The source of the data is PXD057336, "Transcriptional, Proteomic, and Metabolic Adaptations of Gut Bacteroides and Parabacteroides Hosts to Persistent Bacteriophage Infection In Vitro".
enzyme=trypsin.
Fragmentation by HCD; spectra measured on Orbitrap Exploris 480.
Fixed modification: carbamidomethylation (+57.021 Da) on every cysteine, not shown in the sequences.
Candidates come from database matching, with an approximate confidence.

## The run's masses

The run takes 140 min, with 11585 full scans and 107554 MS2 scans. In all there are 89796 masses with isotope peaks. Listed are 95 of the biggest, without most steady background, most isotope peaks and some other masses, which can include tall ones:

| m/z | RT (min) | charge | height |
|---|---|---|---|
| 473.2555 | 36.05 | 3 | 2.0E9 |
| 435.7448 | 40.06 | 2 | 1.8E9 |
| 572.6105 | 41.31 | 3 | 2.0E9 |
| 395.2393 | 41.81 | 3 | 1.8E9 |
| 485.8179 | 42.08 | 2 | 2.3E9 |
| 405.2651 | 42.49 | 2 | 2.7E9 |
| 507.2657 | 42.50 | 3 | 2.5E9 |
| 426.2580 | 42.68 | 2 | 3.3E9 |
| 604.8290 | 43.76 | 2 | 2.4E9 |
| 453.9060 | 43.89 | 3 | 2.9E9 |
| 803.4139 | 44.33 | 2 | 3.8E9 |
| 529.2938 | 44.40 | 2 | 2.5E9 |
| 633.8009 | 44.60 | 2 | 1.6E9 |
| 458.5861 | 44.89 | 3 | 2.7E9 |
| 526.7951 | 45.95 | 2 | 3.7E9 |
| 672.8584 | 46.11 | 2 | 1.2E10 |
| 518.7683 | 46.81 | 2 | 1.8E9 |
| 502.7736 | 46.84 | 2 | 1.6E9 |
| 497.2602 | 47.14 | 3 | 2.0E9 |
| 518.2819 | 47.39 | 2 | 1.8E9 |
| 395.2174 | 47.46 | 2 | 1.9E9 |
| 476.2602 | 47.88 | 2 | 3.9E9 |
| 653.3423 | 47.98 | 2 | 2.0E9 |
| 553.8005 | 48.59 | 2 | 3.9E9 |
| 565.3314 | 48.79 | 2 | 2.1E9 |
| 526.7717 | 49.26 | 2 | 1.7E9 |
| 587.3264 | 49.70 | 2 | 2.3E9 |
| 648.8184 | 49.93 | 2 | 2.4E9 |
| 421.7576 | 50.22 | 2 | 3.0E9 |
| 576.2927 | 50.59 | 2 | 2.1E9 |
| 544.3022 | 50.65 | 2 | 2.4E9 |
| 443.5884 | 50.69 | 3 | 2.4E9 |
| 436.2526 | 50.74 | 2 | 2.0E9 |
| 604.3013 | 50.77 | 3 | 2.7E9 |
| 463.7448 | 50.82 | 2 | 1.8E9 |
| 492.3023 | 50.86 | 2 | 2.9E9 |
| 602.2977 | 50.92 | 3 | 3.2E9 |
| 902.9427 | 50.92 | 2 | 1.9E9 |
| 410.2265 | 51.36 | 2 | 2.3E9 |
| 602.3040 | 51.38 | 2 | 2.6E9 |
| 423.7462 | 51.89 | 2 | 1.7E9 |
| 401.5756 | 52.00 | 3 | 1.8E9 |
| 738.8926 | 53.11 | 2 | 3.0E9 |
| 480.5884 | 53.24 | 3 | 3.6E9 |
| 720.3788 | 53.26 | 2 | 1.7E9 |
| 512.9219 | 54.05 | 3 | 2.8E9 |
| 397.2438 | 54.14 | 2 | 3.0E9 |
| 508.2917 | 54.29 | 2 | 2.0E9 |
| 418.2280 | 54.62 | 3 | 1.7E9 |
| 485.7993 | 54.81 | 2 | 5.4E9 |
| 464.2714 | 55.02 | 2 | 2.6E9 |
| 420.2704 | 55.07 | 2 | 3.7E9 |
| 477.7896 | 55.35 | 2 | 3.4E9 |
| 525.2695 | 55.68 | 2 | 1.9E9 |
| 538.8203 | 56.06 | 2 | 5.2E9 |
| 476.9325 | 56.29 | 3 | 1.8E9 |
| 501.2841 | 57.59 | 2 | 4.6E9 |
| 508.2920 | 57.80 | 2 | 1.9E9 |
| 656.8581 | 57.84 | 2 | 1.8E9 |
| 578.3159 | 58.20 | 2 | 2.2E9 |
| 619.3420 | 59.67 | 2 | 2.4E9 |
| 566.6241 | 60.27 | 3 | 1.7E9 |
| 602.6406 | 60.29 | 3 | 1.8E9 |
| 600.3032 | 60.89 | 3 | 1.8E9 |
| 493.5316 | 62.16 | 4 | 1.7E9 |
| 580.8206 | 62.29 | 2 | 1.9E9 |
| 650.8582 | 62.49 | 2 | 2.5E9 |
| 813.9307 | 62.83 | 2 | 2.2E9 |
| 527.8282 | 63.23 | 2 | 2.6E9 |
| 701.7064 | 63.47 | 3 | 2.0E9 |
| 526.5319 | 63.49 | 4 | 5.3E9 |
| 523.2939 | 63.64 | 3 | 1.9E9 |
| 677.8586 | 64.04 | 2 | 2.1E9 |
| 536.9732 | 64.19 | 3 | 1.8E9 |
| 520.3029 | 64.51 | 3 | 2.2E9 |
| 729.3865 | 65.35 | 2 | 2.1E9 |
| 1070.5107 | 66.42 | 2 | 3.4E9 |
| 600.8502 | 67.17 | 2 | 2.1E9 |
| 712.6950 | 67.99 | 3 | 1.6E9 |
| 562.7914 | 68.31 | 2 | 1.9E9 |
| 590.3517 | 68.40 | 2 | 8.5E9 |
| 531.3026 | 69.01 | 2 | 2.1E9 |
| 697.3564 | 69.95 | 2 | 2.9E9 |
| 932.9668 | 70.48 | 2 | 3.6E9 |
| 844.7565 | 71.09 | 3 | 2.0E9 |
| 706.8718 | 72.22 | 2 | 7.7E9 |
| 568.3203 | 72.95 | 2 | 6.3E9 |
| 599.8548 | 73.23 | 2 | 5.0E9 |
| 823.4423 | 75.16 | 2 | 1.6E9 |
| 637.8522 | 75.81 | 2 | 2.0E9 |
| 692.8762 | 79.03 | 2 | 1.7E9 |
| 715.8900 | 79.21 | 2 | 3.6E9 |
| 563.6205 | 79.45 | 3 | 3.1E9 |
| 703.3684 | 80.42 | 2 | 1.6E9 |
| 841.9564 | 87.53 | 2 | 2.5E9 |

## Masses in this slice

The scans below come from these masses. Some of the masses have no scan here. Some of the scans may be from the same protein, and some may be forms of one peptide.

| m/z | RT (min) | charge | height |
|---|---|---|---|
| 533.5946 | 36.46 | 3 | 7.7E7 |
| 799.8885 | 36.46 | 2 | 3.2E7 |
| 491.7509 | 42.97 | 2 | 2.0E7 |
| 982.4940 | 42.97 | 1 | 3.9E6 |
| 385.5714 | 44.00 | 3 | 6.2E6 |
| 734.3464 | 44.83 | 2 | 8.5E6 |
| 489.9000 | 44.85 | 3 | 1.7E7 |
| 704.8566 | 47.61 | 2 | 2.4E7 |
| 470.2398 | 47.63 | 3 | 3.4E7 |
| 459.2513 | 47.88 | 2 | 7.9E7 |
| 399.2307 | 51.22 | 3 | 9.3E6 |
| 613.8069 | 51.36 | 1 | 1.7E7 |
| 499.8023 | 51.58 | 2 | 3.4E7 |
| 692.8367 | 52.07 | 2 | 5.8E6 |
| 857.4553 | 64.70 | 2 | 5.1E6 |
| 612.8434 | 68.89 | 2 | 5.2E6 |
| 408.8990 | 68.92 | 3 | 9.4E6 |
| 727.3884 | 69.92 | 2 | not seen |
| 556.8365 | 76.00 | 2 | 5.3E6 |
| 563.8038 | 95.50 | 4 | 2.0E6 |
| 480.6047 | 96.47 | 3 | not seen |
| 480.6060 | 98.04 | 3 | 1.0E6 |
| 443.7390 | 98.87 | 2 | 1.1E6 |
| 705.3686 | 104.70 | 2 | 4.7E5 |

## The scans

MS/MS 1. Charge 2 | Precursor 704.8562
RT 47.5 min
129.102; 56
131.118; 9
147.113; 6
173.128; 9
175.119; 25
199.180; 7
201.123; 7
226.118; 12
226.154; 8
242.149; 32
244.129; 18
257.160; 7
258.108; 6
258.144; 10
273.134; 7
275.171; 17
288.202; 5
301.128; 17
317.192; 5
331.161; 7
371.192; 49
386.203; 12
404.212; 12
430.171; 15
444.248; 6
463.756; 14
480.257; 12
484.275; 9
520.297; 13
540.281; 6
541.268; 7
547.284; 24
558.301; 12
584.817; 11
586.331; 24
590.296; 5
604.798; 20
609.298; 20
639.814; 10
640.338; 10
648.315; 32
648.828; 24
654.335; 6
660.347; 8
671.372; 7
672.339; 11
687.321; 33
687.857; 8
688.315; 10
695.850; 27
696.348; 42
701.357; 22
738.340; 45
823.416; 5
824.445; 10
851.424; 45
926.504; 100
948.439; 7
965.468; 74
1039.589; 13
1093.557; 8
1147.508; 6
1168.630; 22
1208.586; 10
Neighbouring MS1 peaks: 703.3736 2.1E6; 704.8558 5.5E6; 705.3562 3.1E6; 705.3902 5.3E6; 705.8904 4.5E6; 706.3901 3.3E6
Candidate: LSDKNLEEYAAR [confident]
Source protein: 4-diphosphocytidyl-2-C-methyl-D-erythritol kinase (ispE, A0A6N2SG14, Bacteroides intestinalis)
Peak assignments: 173.128: a2 | 175.119: y1 | 201.123: b2 | 317.192: y3 | 331.161: SDK internal | 444.248: b4 | 480.257: y4 | 540.281: b5-H2O | 547.284: y9 2+ | 604.798: y10 2+ | 609.298: y5 | 648.315: y11 2+ | 671.372: b6 | 695.850: precursor-H2O 2+ | 696.348: precursor-NH3 2+ | 738.340: y6 | 851.424: y7 | 948.439: y8-NH3 | 965.468: y8 | 1093.557: y9 | 1208.586: y10

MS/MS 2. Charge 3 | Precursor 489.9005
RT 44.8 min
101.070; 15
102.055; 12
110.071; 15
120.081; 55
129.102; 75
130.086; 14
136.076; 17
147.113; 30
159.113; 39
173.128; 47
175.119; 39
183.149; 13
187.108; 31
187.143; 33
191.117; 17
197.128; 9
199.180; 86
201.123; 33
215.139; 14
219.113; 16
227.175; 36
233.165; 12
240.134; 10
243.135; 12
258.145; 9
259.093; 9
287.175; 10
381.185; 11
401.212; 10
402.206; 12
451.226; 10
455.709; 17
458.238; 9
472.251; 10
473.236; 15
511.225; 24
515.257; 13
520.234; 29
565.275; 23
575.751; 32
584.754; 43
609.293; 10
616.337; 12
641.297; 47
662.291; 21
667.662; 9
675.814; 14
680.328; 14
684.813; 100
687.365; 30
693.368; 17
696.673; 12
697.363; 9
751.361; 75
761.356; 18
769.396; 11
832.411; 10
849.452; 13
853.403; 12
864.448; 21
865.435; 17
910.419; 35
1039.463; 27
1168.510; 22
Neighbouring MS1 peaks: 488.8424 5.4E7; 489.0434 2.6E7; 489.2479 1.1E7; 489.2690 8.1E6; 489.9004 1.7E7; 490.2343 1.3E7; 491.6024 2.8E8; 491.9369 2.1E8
Candidate: VSLEEGCKNFER [confident]
Source protein: Putative glycosyltransferase EpsJ (epsJ_3, A0A6N2X0S7, Bacteroides intestinalis)
Peak assignments: 102.055: imm. E | 120.081: imm. F | 159.113: a2 | 173.128: SL-CO internal | 175.119: y1 | 187.108: b2 | 201.123: SL internal | 215.139: LE-CO internal | 243.135: LE internal | 259.093: EE internal | 451.226: y3 | 455.709: y7 2+ | 511.225: y8-H2O 2+ | 520.234: y8 2+ | 565.275: y4 | 575.751: y9-H2O 2+ | 584.754: y9 2+ | 641.297: y10 2+ | 675.814: y11-H2O 2+ | 684.813: y11 2+ | 693.368: y5 | 853.403: y6 | 910.419: y7 | 1039.463: y8 | 1168.510: y9
Probable second peptide in the scan: FAVM[Oxidation]NPER (2+), giving 219.113: b2 | 401.212: y3 | 515.257: y4 | 662.291: y5 | 761.356: y6

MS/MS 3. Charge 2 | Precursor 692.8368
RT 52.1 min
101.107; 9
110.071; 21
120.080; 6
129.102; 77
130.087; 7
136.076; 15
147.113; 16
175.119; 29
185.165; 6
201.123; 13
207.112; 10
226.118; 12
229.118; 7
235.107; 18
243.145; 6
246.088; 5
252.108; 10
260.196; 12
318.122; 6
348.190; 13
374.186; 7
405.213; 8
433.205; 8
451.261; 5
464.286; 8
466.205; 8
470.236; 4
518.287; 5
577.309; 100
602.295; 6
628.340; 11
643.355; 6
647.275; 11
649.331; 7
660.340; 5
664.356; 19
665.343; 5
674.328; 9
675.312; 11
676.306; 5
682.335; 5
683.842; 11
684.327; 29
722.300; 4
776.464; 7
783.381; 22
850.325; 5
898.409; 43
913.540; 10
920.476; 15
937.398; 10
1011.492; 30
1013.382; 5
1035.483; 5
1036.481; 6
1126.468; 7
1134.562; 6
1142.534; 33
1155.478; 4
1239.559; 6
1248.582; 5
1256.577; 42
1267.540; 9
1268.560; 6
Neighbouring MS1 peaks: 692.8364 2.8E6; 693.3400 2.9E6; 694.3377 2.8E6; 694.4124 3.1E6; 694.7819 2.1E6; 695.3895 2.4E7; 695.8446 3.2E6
Candidate: KNMIDTCALYR [confident]
Source protein: Putative glycosyltransferase EpsJ (epsJ_3, A0A6N2X0S7, Bacteroides intestinalis)
Peak assignments: 101.107: a1 | 136.076: imm. Y | 175.119: y1 | 226.118: b2-NH3 | 243.145: b2 | 348.190: ALY internal | 374.186: b3 | 602.295: b5 | 682.335: y5 | 684.327: precursor-NH3 2+ | 783.381: y6 | 898.409: y7 | 1011.492: y8 | 1142.534: y9 | 1239.559: y10-NH3 | 1256.577: y10

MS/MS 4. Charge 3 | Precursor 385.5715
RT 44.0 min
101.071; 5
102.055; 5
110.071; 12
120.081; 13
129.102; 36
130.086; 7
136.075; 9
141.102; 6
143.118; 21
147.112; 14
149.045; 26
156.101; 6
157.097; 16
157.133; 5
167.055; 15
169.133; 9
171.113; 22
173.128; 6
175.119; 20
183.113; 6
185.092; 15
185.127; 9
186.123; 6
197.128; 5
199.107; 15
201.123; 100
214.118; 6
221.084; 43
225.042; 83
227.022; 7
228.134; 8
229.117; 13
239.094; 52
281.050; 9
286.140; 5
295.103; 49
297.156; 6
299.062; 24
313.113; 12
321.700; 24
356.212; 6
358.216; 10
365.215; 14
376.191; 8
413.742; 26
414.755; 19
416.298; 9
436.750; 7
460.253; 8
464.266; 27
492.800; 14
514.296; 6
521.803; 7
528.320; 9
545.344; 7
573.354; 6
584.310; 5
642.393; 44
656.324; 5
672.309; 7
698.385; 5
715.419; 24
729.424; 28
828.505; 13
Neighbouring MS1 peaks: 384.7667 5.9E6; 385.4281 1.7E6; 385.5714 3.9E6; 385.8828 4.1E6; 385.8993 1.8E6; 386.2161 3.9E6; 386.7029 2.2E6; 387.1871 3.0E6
Candidate: VAGVLGNQLKR [confident]
Source protein: Uncharacterized transporter BT_2092 (BT_2092, Q8A5Z4, Bacteroides thetaiotaomicron)
Peak assignments: 101.071: imm. Q | 143.118: a2 | 171.113: b2 | 175.119: y1 | 228.134: b3 | 358.216: y6 2+ | 414.755: y7 2+ | 416.298: y3 | 492.800: y9 2+ | 528.320: y10 2+ | 715.419: y6 | 828.505: y7

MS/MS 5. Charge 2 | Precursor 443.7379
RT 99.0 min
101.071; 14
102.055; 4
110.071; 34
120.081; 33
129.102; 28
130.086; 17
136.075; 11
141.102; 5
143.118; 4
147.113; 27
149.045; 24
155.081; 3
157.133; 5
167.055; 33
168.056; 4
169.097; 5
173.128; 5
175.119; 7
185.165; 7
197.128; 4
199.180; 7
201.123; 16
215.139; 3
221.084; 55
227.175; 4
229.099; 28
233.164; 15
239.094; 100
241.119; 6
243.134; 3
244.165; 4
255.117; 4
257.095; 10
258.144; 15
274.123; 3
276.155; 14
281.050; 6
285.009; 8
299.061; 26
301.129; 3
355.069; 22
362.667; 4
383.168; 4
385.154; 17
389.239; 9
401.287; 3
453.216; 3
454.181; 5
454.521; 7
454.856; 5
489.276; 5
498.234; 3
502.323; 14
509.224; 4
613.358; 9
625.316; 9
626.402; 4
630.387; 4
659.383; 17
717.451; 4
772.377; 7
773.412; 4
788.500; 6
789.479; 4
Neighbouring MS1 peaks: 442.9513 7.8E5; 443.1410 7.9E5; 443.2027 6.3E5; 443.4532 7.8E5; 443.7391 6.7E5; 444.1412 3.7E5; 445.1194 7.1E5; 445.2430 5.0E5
Candidate: CLQ[Ammonia-loss]LIEK [likely]
Source protein: Putative glycosyltransferase EpsJ (epsJ_3, A0A6N2X0S7, Bacteroides intestinalis), if the peptide is right
Peak assignments: 102.055: imm. E | 129.102: y1-H2O | 130.086: y1-NH3 | 147.113: y1 | 258.144: y2-H2O | 274.123: b2 | 276.155: y2 | 385.154: b3 | 389.239: y3 | 498.234: b4 | 502.323: y4 | 613.358: y5

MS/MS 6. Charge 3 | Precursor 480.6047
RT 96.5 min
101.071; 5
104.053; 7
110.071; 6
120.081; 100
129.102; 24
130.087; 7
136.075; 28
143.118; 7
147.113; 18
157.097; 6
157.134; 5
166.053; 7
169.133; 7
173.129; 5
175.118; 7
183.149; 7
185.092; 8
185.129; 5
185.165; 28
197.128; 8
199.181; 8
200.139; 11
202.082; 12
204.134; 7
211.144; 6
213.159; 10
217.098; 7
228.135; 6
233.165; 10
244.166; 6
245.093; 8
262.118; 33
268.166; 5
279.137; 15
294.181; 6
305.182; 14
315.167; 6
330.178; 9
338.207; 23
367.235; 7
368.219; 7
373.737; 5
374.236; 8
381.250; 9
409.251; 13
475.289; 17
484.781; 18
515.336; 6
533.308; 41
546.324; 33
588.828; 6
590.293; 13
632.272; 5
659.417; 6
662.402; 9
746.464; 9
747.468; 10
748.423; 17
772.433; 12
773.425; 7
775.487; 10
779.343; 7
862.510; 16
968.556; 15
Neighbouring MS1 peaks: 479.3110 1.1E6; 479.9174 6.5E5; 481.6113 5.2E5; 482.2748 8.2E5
Candidate: FNLPPVDIHLFK [confident]
Source protein: 4-diphosphocytidyl-2-C-methyl-D-erythritol kinase (ispE, A0A6N2SG14, Bacteroides intestinalis)
Peak assignments: 110.071: imm. H | 120.081: imm. F | 129.102: y1-H2O | 130.087: y1-NH3 | 147.113: y1 | 204.134: y3 2+ | 245.093: b2-NH3 | 262.118: b2 | 294.181: y2 | 484.781: y8 2+ | 533.308: y9 2+ | 772.433: y6 | 968.556: y8

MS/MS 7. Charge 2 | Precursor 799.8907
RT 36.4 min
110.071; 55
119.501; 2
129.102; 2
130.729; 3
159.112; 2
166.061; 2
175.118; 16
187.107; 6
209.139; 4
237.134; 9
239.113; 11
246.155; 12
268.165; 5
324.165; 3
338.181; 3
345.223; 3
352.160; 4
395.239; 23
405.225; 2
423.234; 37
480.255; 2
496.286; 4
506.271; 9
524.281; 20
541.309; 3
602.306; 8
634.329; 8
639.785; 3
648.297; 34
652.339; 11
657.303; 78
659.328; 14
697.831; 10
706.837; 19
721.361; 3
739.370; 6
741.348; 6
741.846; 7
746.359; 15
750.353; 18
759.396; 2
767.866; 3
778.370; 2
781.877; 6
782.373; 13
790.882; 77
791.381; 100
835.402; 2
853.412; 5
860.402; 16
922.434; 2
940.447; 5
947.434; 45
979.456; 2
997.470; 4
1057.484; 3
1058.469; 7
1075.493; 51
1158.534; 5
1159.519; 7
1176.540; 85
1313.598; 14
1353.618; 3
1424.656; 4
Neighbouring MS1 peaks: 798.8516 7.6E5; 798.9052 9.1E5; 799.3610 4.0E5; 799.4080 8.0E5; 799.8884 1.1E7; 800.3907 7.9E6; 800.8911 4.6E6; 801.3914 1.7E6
Candidate: VSVHTQSNSGPCVAR [confident]
Source protein: Putative glycosyltransferase EpsJ (epsJ_3, A0A6N2X0S7, Bacteroides intestinalis)
Peak assignments: 110.071: imm. H | 159.112: a2 | 175.118: y1 | 187.107: b2 | 209.139: VH-CO internal | 237.134: VH internal | 239.113: HT internal | 246.155: y2 | 268.165: b3-H2O | 324.165: SVH internal | 338.181: VHT internal | 345.223: y3 | 395.239: a4 | 405.225: b4-H2O | 423.234: b4 | 496.286: a5 | 506.271: b5-H2O | 524.281: b5 | 602.306: y5 | 634.329: b6-H2O | 648.297: y12-H2O 2+ | 652.339: b6 | 657.303: y12 2+ | 659.328: y6 | 697.831: y13-H2O 2+ | 706.837: y13 2+ | 721.361: b7-H2O | 739.370: b7 | 741.348: y14-H2O 2+ | 741.846: y14-NH3 2+ | 746.359: y7 | 750.353: y14 2+ | 790.882: precursor-H2O 2+ | 791.381: precursor-H2O 2+ iso1 | 835.402: b8-H2O | 853.412: b8 | 860.402: y8 | 922.434: b9-H2O | 940.447: b9 | 947.434: y9 | 979.456: b10-H2O | 997.470: b10 | 1057.484: y10-H2O | 1058.469: y10-NH3 | 1075.493: y10 | 1158.534: y11-H2O | 1159.519: y11-NH3 | 1176.540: y11 | 1313.598: y12 | 1353.618: b13 | 1424.656: b14

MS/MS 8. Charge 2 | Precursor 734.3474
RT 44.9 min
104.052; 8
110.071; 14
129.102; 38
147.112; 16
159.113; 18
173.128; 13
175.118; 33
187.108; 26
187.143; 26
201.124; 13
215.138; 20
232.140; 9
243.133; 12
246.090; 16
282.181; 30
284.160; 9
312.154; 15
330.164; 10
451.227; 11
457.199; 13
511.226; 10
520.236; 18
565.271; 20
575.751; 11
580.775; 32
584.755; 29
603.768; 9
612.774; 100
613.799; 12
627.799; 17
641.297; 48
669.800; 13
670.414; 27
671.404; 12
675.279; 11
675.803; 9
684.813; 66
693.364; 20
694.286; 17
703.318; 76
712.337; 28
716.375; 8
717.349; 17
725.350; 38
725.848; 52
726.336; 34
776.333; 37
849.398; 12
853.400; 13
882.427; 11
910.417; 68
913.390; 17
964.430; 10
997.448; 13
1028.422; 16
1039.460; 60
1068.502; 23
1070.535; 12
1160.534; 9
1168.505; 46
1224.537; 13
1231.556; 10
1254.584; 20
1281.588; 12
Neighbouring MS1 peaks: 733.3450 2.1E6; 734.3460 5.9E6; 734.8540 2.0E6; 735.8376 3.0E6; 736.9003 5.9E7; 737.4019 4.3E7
Same neutral mass as scan 2, in a different charge state and at about the same time. Shared peaks include that scan's y6, y7, y8, y8 2+, y9, y9 2+, y10 2+ and y11 2+.
Candidate: VSLEEGCKNFER [confident]
Source protein: Putative glycosyltransferase EpsJ (epsJ_3, A0A6N2X0S7, Bacteroides intestinalis)
Peak assignments: 159.113: a2 | 173.128: SL-CO internal | 175.118: y1 | 187.108: b2 | 201.124: SL internal | 215.138: LE-CO internal | 243.133: LE internal | 282.181: b3-H2O | 312.154: SLE-H2O internal | 330.164: SLE internal | 451.227: y3 | 511.226: y8-H2O 2+ | 520.236: y8 2+ | 565.271: y4 | 575.751: y9-H2O 2+ | 584.755: y9 2+ | 641.297: y10 2+ | 675.803: y11-H2O 2+ | 684.813: y11 2+ | 693.364: y5 | 853.400: y6 | 910.417: y7 | 1039.460: y8 | 1168.505: y9 | 1281.588: y10

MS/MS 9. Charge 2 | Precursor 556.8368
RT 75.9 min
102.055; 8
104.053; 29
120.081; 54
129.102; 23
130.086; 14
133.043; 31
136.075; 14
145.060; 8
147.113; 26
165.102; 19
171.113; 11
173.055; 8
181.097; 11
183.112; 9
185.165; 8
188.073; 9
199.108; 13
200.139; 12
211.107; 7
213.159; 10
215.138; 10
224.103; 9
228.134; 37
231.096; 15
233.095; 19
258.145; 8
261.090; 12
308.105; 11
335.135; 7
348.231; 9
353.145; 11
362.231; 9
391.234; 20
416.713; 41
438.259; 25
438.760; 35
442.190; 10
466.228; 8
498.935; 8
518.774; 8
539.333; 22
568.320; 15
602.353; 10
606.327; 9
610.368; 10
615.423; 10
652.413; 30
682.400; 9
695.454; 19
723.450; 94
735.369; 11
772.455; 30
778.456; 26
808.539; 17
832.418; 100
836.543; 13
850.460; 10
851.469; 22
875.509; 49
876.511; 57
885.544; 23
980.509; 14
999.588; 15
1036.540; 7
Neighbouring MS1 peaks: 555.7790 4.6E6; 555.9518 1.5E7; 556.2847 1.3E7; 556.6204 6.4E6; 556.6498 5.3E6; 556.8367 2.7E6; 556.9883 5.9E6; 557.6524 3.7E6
Candidate: INLGLNIVEK [probable]
Source protein: 4-diphosphocytidyl-2-C-methyl-D-erythritol kinase (ispE, A0A6N2SG14, Bacteroides intestinalis)
Peak assignments: 102.055: imm. E | 129.102: y1-H2O | 130.086: y1-NH3 | 147.113: y1 | 200.139: a2 | 211.107: b2-NH3 | 228.134: b2 | 258.145: y2-H2O | 602.353: y5 | 772.455: y7 | 885.544: y8 | 999.588: y9
Probable second peptide in the scan: SRVPVLAIPENTPFK (3+), giving 391.234: y3 | 539.333: b5 | 606.327: y5 | 652.413: b6 | 723.450: b7 | 735.369: y6 | 832.418: y7

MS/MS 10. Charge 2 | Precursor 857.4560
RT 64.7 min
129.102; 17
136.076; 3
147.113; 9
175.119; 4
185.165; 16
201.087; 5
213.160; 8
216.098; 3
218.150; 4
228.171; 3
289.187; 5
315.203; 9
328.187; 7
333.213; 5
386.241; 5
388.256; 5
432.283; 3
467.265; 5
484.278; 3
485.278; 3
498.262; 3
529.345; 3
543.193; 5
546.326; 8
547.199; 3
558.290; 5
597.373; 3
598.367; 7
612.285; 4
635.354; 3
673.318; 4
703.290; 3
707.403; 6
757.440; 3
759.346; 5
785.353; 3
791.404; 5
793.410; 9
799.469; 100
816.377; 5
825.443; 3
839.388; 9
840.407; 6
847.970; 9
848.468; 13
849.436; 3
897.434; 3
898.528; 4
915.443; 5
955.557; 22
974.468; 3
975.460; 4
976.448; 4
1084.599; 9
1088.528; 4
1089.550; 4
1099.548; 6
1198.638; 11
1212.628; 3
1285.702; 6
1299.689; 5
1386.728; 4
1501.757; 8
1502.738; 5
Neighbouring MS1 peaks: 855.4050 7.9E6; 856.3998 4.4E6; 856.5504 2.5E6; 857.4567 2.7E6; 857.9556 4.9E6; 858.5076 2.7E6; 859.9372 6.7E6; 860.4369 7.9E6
Candidate: VIDSTNEGVPGVNVSVK [confident]
Source protein: TonB-dependent receptor (DWZ95_09645, A0A415N9M6, Bacteroides intestinalis)
Peak assignments: 129.102: y1-H2O | 147.113: y1 | 185.165: a2 | 213.160: b2 | 216.098: TN internal | 228.171: y2-H2O | 315.203: y3-H2O | 328.187: b3 | 333.213: y3 | 432.283: y4 | 498.262: b5-H2O | 546.326: y5 | 759.346: b7 | 799.469: y8 | 816.377: b8 | 897.434: b9-H2O | 898.528: y9 | 915.443: b9 | 955.557: y10 | 1084.599: y11 | 1198.638: y12 | 1299.689: y13 | 1386.728: y14 | 1501.757: y15

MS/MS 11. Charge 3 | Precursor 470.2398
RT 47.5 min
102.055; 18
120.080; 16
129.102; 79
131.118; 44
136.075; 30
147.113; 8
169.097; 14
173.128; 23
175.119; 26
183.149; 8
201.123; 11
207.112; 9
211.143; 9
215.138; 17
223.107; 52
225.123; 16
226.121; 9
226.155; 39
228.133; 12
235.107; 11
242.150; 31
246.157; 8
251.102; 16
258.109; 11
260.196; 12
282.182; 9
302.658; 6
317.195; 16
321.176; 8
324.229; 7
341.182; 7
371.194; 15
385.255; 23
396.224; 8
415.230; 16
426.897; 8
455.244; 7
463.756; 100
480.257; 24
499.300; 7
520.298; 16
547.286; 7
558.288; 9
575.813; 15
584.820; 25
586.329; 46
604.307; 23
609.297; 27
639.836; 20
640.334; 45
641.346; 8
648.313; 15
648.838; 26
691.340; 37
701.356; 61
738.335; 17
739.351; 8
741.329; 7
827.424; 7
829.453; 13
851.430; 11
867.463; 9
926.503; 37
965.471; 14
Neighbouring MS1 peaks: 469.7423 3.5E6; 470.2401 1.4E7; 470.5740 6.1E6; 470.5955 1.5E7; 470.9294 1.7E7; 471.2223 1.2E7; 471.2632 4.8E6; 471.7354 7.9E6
The same neutral mass as scan 1, in a different charge state and at about the same time. Shared peaks include scan 1's y3, y4, y5, y6, y7, y8, y9 2+ and y11 2+.
Candidate: LSDKNLEEYAAR [confident]
Source protein: 4-diphosphocytidyl-2-C-methyl-D-erythritol kinase (ispE, A0A6N2SG14, Bacteroides intestinalis)
Peak assignments: 102.055: imm. E | 136.075: imm. Y | 173.128: a2 | 175.119: y1 | 201.123: b2 | 246.157: y2 | 317.195: y3 | 480.257: y4 | 547.286: y9 2+ | 558.288: b5 | 609.297: y5 | 648.313: y11 2+ | 738.335: y6 | 851.430: y7 | 965.471: y8

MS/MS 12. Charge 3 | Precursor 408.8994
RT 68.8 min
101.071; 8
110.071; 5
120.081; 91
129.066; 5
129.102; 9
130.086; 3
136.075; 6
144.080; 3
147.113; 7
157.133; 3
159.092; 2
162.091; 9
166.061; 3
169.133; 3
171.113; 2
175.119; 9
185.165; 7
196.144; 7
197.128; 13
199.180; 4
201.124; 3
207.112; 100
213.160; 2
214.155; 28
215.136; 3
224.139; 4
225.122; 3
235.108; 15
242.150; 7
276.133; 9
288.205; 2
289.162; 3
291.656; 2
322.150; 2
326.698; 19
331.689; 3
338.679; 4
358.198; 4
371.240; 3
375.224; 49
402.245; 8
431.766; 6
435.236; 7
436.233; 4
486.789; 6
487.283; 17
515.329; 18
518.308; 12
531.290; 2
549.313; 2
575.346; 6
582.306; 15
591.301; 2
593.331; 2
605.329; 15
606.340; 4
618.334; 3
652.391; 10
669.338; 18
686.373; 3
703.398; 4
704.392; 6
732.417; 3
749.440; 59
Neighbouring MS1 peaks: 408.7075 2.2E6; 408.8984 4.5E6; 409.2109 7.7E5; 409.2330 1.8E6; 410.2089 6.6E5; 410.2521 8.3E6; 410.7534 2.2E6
Candidate: SFQIPHLLNR [confident]
Source protein: Putative glycosyltransferase EpsJ (epsJ_3, A0A6N2X0S7, Bacteroides intestinalis)
Peak assignments: 101.071: imm. Q | 110.071: imm. H | 120.081: imm. F | 175.119: y1 | 207.112: a2 | 214.155: QI-CO internal | 235.108: b2 | 242.150: QI internal | 276.133: FQ internal | 289.162: y2 | 326.698: y5 2+ | 375.224: y6 2+ | 402.245: y3 | 431.766: y7 2+ | 487.283: y8-NH3 2+ | 515.329: y4 | 652.391: y5 | 732.417: y6-NH3 | 749.440: y6

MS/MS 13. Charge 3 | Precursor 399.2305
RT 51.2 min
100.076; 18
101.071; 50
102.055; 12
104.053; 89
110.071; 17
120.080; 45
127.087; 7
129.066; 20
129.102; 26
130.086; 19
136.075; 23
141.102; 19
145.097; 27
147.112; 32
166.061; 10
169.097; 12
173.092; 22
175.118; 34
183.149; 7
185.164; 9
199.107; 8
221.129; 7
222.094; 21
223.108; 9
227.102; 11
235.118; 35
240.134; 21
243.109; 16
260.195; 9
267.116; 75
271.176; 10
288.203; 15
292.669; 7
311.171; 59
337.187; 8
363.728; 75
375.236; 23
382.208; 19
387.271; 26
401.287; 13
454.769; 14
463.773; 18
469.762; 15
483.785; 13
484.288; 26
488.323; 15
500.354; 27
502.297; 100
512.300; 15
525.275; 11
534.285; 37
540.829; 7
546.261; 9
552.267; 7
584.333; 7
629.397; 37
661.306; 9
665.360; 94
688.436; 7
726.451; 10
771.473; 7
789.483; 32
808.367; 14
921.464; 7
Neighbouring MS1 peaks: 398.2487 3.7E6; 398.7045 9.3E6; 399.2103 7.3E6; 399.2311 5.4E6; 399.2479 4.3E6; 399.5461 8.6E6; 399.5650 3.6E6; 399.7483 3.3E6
Candidate: ATPHTSILSLR [confident]
Source protein: Lytic transglycosylase F (DW712_02460, A0A414LLQ9, Bacteroides intestinalis)
Peak assignments: 110.071: imm. H | 145.097: a2 | 173.092: b2 | 175.118: y1 | 271.176: y2-NH3 | 288.203: y2 | 375.236: y3 | 454.769: y8-H2O 2+ | 463.773: y8 2+ | 488.323: y4 | 512.300: y9 2+ | 688.436: y6 | 771.473: y7-H2O | 789.483: y7
Probable second peptide in the scan: APEVILR (2+), giving 169.097: b2 | 401.287: y3 | 500.354: y4 | 629.397: y5 | 726.451: y6

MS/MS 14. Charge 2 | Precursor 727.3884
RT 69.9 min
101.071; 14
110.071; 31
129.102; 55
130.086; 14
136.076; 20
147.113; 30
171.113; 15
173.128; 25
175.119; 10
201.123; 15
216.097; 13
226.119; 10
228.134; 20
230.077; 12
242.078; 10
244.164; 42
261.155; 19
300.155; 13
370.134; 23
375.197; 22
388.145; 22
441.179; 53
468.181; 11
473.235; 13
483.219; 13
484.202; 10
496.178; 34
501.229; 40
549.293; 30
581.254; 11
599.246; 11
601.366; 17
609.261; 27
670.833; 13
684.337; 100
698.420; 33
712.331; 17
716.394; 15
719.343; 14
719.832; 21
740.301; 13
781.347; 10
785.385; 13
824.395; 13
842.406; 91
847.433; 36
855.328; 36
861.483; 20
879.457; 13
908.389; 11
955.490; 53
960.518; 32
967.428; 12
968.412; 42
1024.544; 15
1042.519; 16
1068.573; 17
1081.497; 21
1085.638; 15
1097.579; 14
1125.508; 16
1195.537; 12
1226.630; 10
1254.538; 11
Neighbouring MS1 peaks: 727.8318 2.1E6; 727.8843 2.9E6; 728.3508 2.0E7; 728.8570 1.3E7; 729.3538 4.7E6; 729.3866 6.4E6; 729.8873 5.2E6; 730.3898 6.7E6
Candidate: LNTTYYPNLNIK [probable]
Source protein: Lytic transglycosylase F (DW712_02460, A0A414LLQ9, Bacteroides intestinalis)
Peak assignments: 129.102: y1-H2O | 130.086: y1-NH3 | 136.076: imm. Y | 147.113: y1 | 228.134: b2 | 601.366: y5 | 698.420: y6 | 861.483: y7 | 1024.544: y8 | 1226.630: y10
Probable second peptide in the scan: DNEHLMDLLNNK (2+), giving 230.077: b2 | 261.155: y2 | 375.197: y3 | 496.178: b4 | 609.261: b5 | 716.394: y6 | 740.301: b6 | 847.433: y7 | 855.328: b7 | 960.518: y8 | 968.412: b8 | 1081.497: b9 | 1097.579: y9 | 1195.537: b10

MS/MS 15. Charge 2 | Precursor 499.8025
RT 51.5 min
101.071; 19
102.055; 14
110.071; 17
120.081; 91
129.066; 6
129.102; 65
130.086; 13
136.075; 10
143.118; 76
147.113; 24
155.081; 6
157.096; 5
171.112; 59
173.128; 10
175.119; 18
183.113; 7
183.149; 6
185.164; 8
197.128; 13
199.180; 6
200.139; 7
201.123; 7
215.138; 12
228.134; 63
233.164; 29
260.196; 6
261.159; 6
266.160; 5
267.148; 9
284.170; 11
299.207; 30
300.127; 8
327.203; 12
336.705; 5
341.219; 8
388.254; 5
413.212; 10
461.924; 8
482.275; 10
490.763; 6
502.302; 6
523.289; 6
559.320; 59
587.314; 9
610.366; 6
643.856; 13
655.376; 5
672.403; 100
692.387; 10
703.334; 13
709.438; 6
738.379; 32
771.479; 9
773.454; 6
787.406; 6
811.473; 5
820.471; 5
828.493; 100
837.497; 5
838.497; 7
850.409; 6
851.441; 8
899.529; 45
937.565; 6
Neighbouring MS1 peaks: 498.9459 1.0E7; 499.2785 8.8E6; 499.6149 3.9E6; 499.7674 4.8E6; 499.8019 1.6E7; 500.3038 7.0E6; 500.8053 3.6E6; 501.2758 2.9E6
Against scan 4, the neutral mass is about 156.10 Da lighter. Shared peaks include that scan's b2 and b3. Moved by the same mass, divided by the ion's charge: that scan's y3 to 260.196 (y2 here), y6 to 559.320 (y5 here), y7 to 672.403 (y6 here), y7 2+ to 336.705 (y6 2+ here).
Candidate: VAGVLGNQLK [confident]
Source protein: Uncharacterized transporter BT_2092 (BT_2092, Q8A5Z4, Bacteroides thetaiotaomicron)
Peak assignments: 101.071: imm. Q | 129.066: AG internal | 129.102: y1-H2O | 130.086: y1-NH3 | 143.118: a2 | 147.113: y1 | 157.096: GV internal | 171.112: b2 | 200.139: a3 | 228.134: b3 | 260.196: y2 | 299.207: a4 | 300.127: GNQ internal | 327.203: b4 | 336.705: y6 2+ | 341.219: AGVL internal | 388.254: y3 | 413.212: LGNQ internal | 502.302: y4 | 559.320: y5 | 655.376: y6-NH3 | 672.403: y6 | 811.473: y8-NH3 | 828.493: y8 | 899.529: y9

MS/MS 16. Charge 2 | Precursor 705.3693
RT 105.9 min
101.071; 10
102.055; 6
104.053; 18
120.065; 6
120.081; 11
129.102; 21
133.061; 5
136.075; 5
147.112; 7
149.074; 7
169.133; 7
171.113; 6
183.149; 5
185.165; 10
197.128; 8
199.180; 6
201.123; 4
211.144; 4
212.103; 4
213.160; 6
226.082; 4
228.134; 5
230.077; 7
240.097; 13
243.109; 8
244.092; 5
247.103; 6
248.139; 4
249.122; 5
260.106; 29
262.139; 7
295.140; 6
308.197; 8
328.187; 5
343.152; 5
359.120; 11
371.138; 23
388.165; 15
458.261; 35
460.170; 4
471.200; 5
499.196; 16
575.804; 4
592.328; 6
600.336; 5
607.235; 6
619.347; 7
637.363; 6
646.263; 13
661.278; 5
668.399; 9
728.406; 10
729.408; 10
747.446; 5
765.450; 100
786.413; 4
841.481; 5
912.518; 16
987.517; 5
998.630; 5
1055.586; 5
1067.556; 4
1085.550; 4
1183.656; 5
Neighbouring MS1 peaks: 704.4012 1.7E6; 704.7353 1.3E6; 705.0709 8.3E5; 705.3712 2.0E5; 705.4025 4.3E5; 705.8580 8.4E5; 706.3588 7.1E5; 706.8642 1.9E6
Candidate: TVDYIFQLPADK [probable]
Source protein: PepSY-associated TM helix domain-containing protein (K8V07_15880, A0A921I8T2, Bacteroides xylanisolvens)
Peak assignments: 101.071: imm. Q | 120.081: imm. F | 129.102: y1-H2O | 136.075: imm. Y | 147.112: y1 | 201.123: b2 | 262.139: y2

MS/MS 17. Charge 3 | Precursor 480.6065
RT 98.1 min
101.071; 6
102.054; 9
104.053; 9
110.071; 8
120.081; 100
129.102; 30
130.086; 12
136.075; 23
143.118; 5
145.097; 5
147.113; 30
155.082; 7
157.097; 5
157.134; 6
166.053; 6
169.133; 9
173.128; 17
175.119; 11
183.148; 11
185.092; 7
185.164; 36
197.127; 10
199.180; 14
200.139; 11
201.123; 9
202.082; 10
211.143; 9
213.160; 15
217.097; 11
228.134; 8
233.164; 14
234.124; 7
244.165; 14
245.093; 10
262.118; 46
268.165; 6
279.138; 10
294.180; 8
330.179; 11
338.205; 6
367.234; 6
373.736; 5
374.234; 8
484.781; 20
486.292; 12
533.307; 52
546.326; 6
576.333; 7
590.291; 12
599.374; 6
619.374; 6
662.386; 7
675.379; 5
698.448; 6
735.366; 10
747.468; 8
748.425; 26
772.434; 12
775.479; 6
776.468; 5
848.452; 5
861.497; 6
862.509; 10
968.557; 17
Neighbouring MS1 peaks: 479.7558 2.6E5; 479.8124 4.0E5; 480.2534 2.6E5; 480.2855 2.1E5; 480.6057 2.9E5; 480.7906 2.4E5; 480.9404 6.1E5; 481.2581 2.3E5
Same precursor as scan 6, but 2 min later. The peaks in common include that scan's b2, y1, y2, y6, y8, y8 2+ and y9 2+.
Candidate: FNLPPVDIHLFK [confident]
Source protein: 4-diphosphocytidyl-2-C-methyl-D-erythritol kinase (ispE, A0A6N2SG14, Bacteroides intestinalis)
Peak assignments: 110.071: imm. H | 120.081: imm. F | 129.102: y1-H2O | 130.086: y1-NH3 | 147.113: y1 | 234.124: a2 | 245.093: b2-NH3 | 262.118: b2 | 294.180: y2 | 484.781: y8 2+ | 533.307: y9 2+ | 675.379: PVDIHL internal | 772.434: y6 | 968.557: y8

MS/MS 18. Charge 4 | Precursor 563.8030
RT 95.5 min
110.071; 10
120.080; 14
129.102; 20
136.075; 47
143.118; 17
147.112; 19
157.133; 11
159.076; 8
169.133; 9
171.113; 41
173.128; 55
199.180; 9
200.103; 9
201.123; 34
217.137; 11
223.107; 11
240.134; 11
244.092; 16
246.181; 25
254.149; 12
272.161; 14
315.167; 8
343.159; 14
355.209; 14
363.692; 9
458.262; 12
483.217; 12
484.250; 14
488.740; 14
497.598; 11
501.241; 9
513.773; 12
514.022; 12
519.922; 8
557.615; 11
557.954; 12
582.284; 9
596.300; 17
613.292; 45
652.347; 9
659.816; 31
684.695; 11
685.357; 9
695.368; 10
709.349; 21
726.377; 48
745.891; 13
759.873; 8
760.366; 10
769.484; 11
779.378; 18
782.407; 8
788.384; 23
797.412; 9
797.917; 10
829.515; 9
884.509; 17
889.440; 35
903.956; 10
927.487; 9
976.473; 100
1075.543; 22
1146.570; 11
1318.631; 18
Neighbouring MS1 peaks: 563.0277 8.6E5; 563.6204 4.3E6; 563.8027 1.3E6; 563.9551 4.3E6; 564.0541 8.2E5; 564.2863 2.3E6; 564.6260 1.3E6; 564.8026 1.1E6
Candidate: ISPTFISHAVVELERDPDVK [probable]
Source protein: Putative glycosyltransferase EpsJ (epsJ_3, A0A6N2X0S7, Bacteroides intestinalis)
Peak assignments: 110.071: imm. H | 120.080: imm. F | 129.102: y1-H2O | 147.112: y1 | 173.128: a2 | 201.123: b2 | 246.181: y2 | 458.262: y4 | 513.773: y18 4+ | 514.022: y18 4+ iso1 | 652.347: y17 3+ | 684.695: y18 3+ | 797.412: y14 2+ | 797.917: y14 2+ iso1 | 927.487: y16 2+
Probable second peptide in the scan: IGTVGDAVSYIEEHAK (3+), giving 171.113: b2 | 272.161: b3 | 355.209: y3 | 484.250: y4 | 613.292: y5 | 726.377: y6 | 889.440: y7 | 976.473: y8 | 1075.543: y9 | 1146.570: y10 | 1318.631: y12

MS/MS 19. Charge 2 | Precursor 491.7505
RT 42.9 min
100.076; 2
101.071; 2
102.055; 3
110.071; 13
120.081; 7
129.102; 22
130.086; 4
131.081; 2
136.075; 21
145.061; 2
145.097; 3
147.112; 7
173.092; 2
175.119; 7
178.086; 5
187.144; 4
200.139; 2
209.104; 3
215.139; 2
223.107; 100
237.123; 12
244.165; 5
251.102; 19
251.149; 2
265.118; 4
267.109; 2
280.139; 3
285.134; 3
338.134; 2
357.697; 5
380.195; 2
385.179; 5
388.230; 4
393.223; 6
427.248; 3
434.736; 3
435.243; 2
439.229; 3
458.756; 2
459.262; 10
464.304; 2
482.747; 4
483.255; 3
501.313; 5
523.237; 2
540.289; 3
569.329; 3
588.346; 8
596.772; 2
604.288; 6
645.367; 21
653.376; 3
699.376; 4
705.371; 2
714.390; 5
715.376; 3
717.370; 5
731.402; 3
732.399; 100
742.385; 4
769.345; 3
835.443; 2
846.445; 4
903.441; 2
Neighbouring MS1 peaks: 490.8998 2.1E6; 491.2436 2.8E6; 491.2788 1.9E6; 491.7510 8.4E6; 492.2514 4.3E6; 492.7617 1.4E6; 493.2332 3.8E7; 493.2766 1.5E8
Candidate: SYSGSLNVR [confident]
Source protein: Type II toxin-antitoxin system HicB family antitoxin (DWX27_04740, A0A415NE45, Bacteroides intestinalis)
Peak assignments: 136.075: imm. Y | 145.061: SG internal | 175.119: y1 | 223.107: a2 | 251.102: b2 | 338.134: b3 | 357.697: y7-H2O 2+ | 388.230: y3 | 439.229: y8-H2O 2+ | 482.747: precursor-H2O 2+ | 501.313: y4 | 588.346: y5 | 645.367: y6 | 714.390: y7-H2O | 715.376: y7-NH3 | 732.399: y7

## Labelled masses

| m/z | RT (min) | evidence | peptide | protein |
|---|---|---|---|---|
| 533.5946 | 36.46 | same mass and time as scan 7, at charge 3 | VSVHTQSNSGPCVAR | Putative glycosyltransferase EpsJ (A0A6N2X0S7) |
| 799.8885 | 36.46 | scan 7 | VSVHTQSNSGPCVAR | Putative glycosyltransferase EpsJ (A0A6N2X0S7) |
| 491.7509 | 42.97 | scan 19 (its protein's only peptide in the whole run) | SYSGSLNVR | Type II toxin-antitoxin system HicB family antitoxin (A0A415NE45) (rests on one peptide) |
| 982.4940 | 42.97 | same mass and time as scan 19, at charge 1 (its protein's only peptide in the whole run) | SYSGSLNVR | Type II toxin-antitoxin system HicB family antitoxin (A0A415NE45) (rests on one peptide) |
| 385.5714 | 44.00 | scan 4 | VAGVLGNQLKR | BT_2092 |
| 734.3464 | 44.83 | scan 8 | VSLEEGCKNFER | Putative glycosyltransferase EpsJ (A0A6N2X0S7) |
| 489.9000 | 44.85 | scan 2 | VSLEEGCKNFER | Putative glycosyltransferase EpsJ (A0A6N2X0S7) |
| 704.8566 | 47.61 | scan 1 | LSDKNLEEYAAR | ispE |
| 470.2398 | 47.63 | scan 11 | LSDKNLEEYAAR | ispE |
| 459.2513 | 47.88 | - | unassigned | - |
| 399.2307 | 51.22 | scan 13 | ATPHTSILSLR | Lytic transglycosylase F (A0A414LLQ9) |
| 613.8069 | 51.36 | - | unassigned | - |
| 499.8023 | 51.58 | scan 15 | VAGVLGNQLK | BT_2092 |
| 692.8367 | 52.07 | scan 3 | KNMIDTCALYR | Putative glycosyltransferase EpsJ (A0A6N2X0S7) |
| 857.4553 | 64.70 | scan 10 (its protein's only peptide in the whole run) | VIDSTNEGVPGVNVSVK | TonB-dependent receptor (A0A415N9M6) (rests on one peptide) |
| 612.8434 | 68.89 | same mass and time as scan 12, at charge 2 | SFQIPHLLNR | Putative glycosyltransferase EpsJ (A0A6N2X0S7) |
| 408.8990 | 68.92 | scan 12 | SFQIPHLLNR | Putative glycosyltransferase EpsJ (A0A6N2X0S7) |
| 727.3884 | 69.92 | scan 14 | LNTTYYPNLNIK | Lytic transglycosylase F (A0A414LLQ9) |
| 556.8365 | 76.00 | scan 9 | INLGLNIVEK | ispE |
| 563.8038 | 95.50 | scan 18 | ISPTFISHAVVELERDPDVK | Putative glycosyltransferase EpsJ (A0A6N2X0S7) |
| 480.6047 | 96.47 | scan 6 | FNLPPVDIHLFK | ispE |
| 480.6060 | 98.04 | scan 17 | FNLPPVDIHLFK | ispE |
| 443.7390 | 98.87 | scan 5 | CLQ[Ammonia-loss]LIEK (uncertain) | Putative glycosyltransferase EpsJ (A0A6N2X0S7), if the peptide is right |
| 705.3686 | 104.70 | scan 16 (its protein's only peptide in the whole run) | TVDYIFQLPADK | PepSY-associated TM helix domain-containing protein (A0A921I8T2) (rests on one peptide) |

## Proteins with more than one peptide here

- Scans 1, 6, 9, 11 and 17: 3 peptides of 4-diphosphocytidyl-2-C-methyl-D-erythritol kinase (ispE, A0A6N2SG14, Bacteroides intestinalis). These scans cover residues 9-18, 80-91 and 121-132 of its 276 residues.
- Scans 2, 3, 7, 8, 12 and 18: 5 peptides of Putative glycosyltransferase EpsJ (epsJ_3, A0A6N2X0S7, Bacteroides intestinalis). These scans cover residues 61-75, 96-115, 144-154, 305-314 and 437-448 of its 493 residues. Scan 5 may belong here too.
- Scans 4 and 15: 2 peptides of Uncharacterized transporter BT_2092 (BT_2092, Q8A5Z4, Bacteroides thetaiotaomicron). These scans cover residues 360-370 of its 554 residues.
- Scans 13 and 14: 2 peptides of Lytic transglycosylase F (DW712_02460, A0A414LLQ9, Bacteroides intestinalis). These scans cover residues 213-224 and 274-284 of its 463 residues.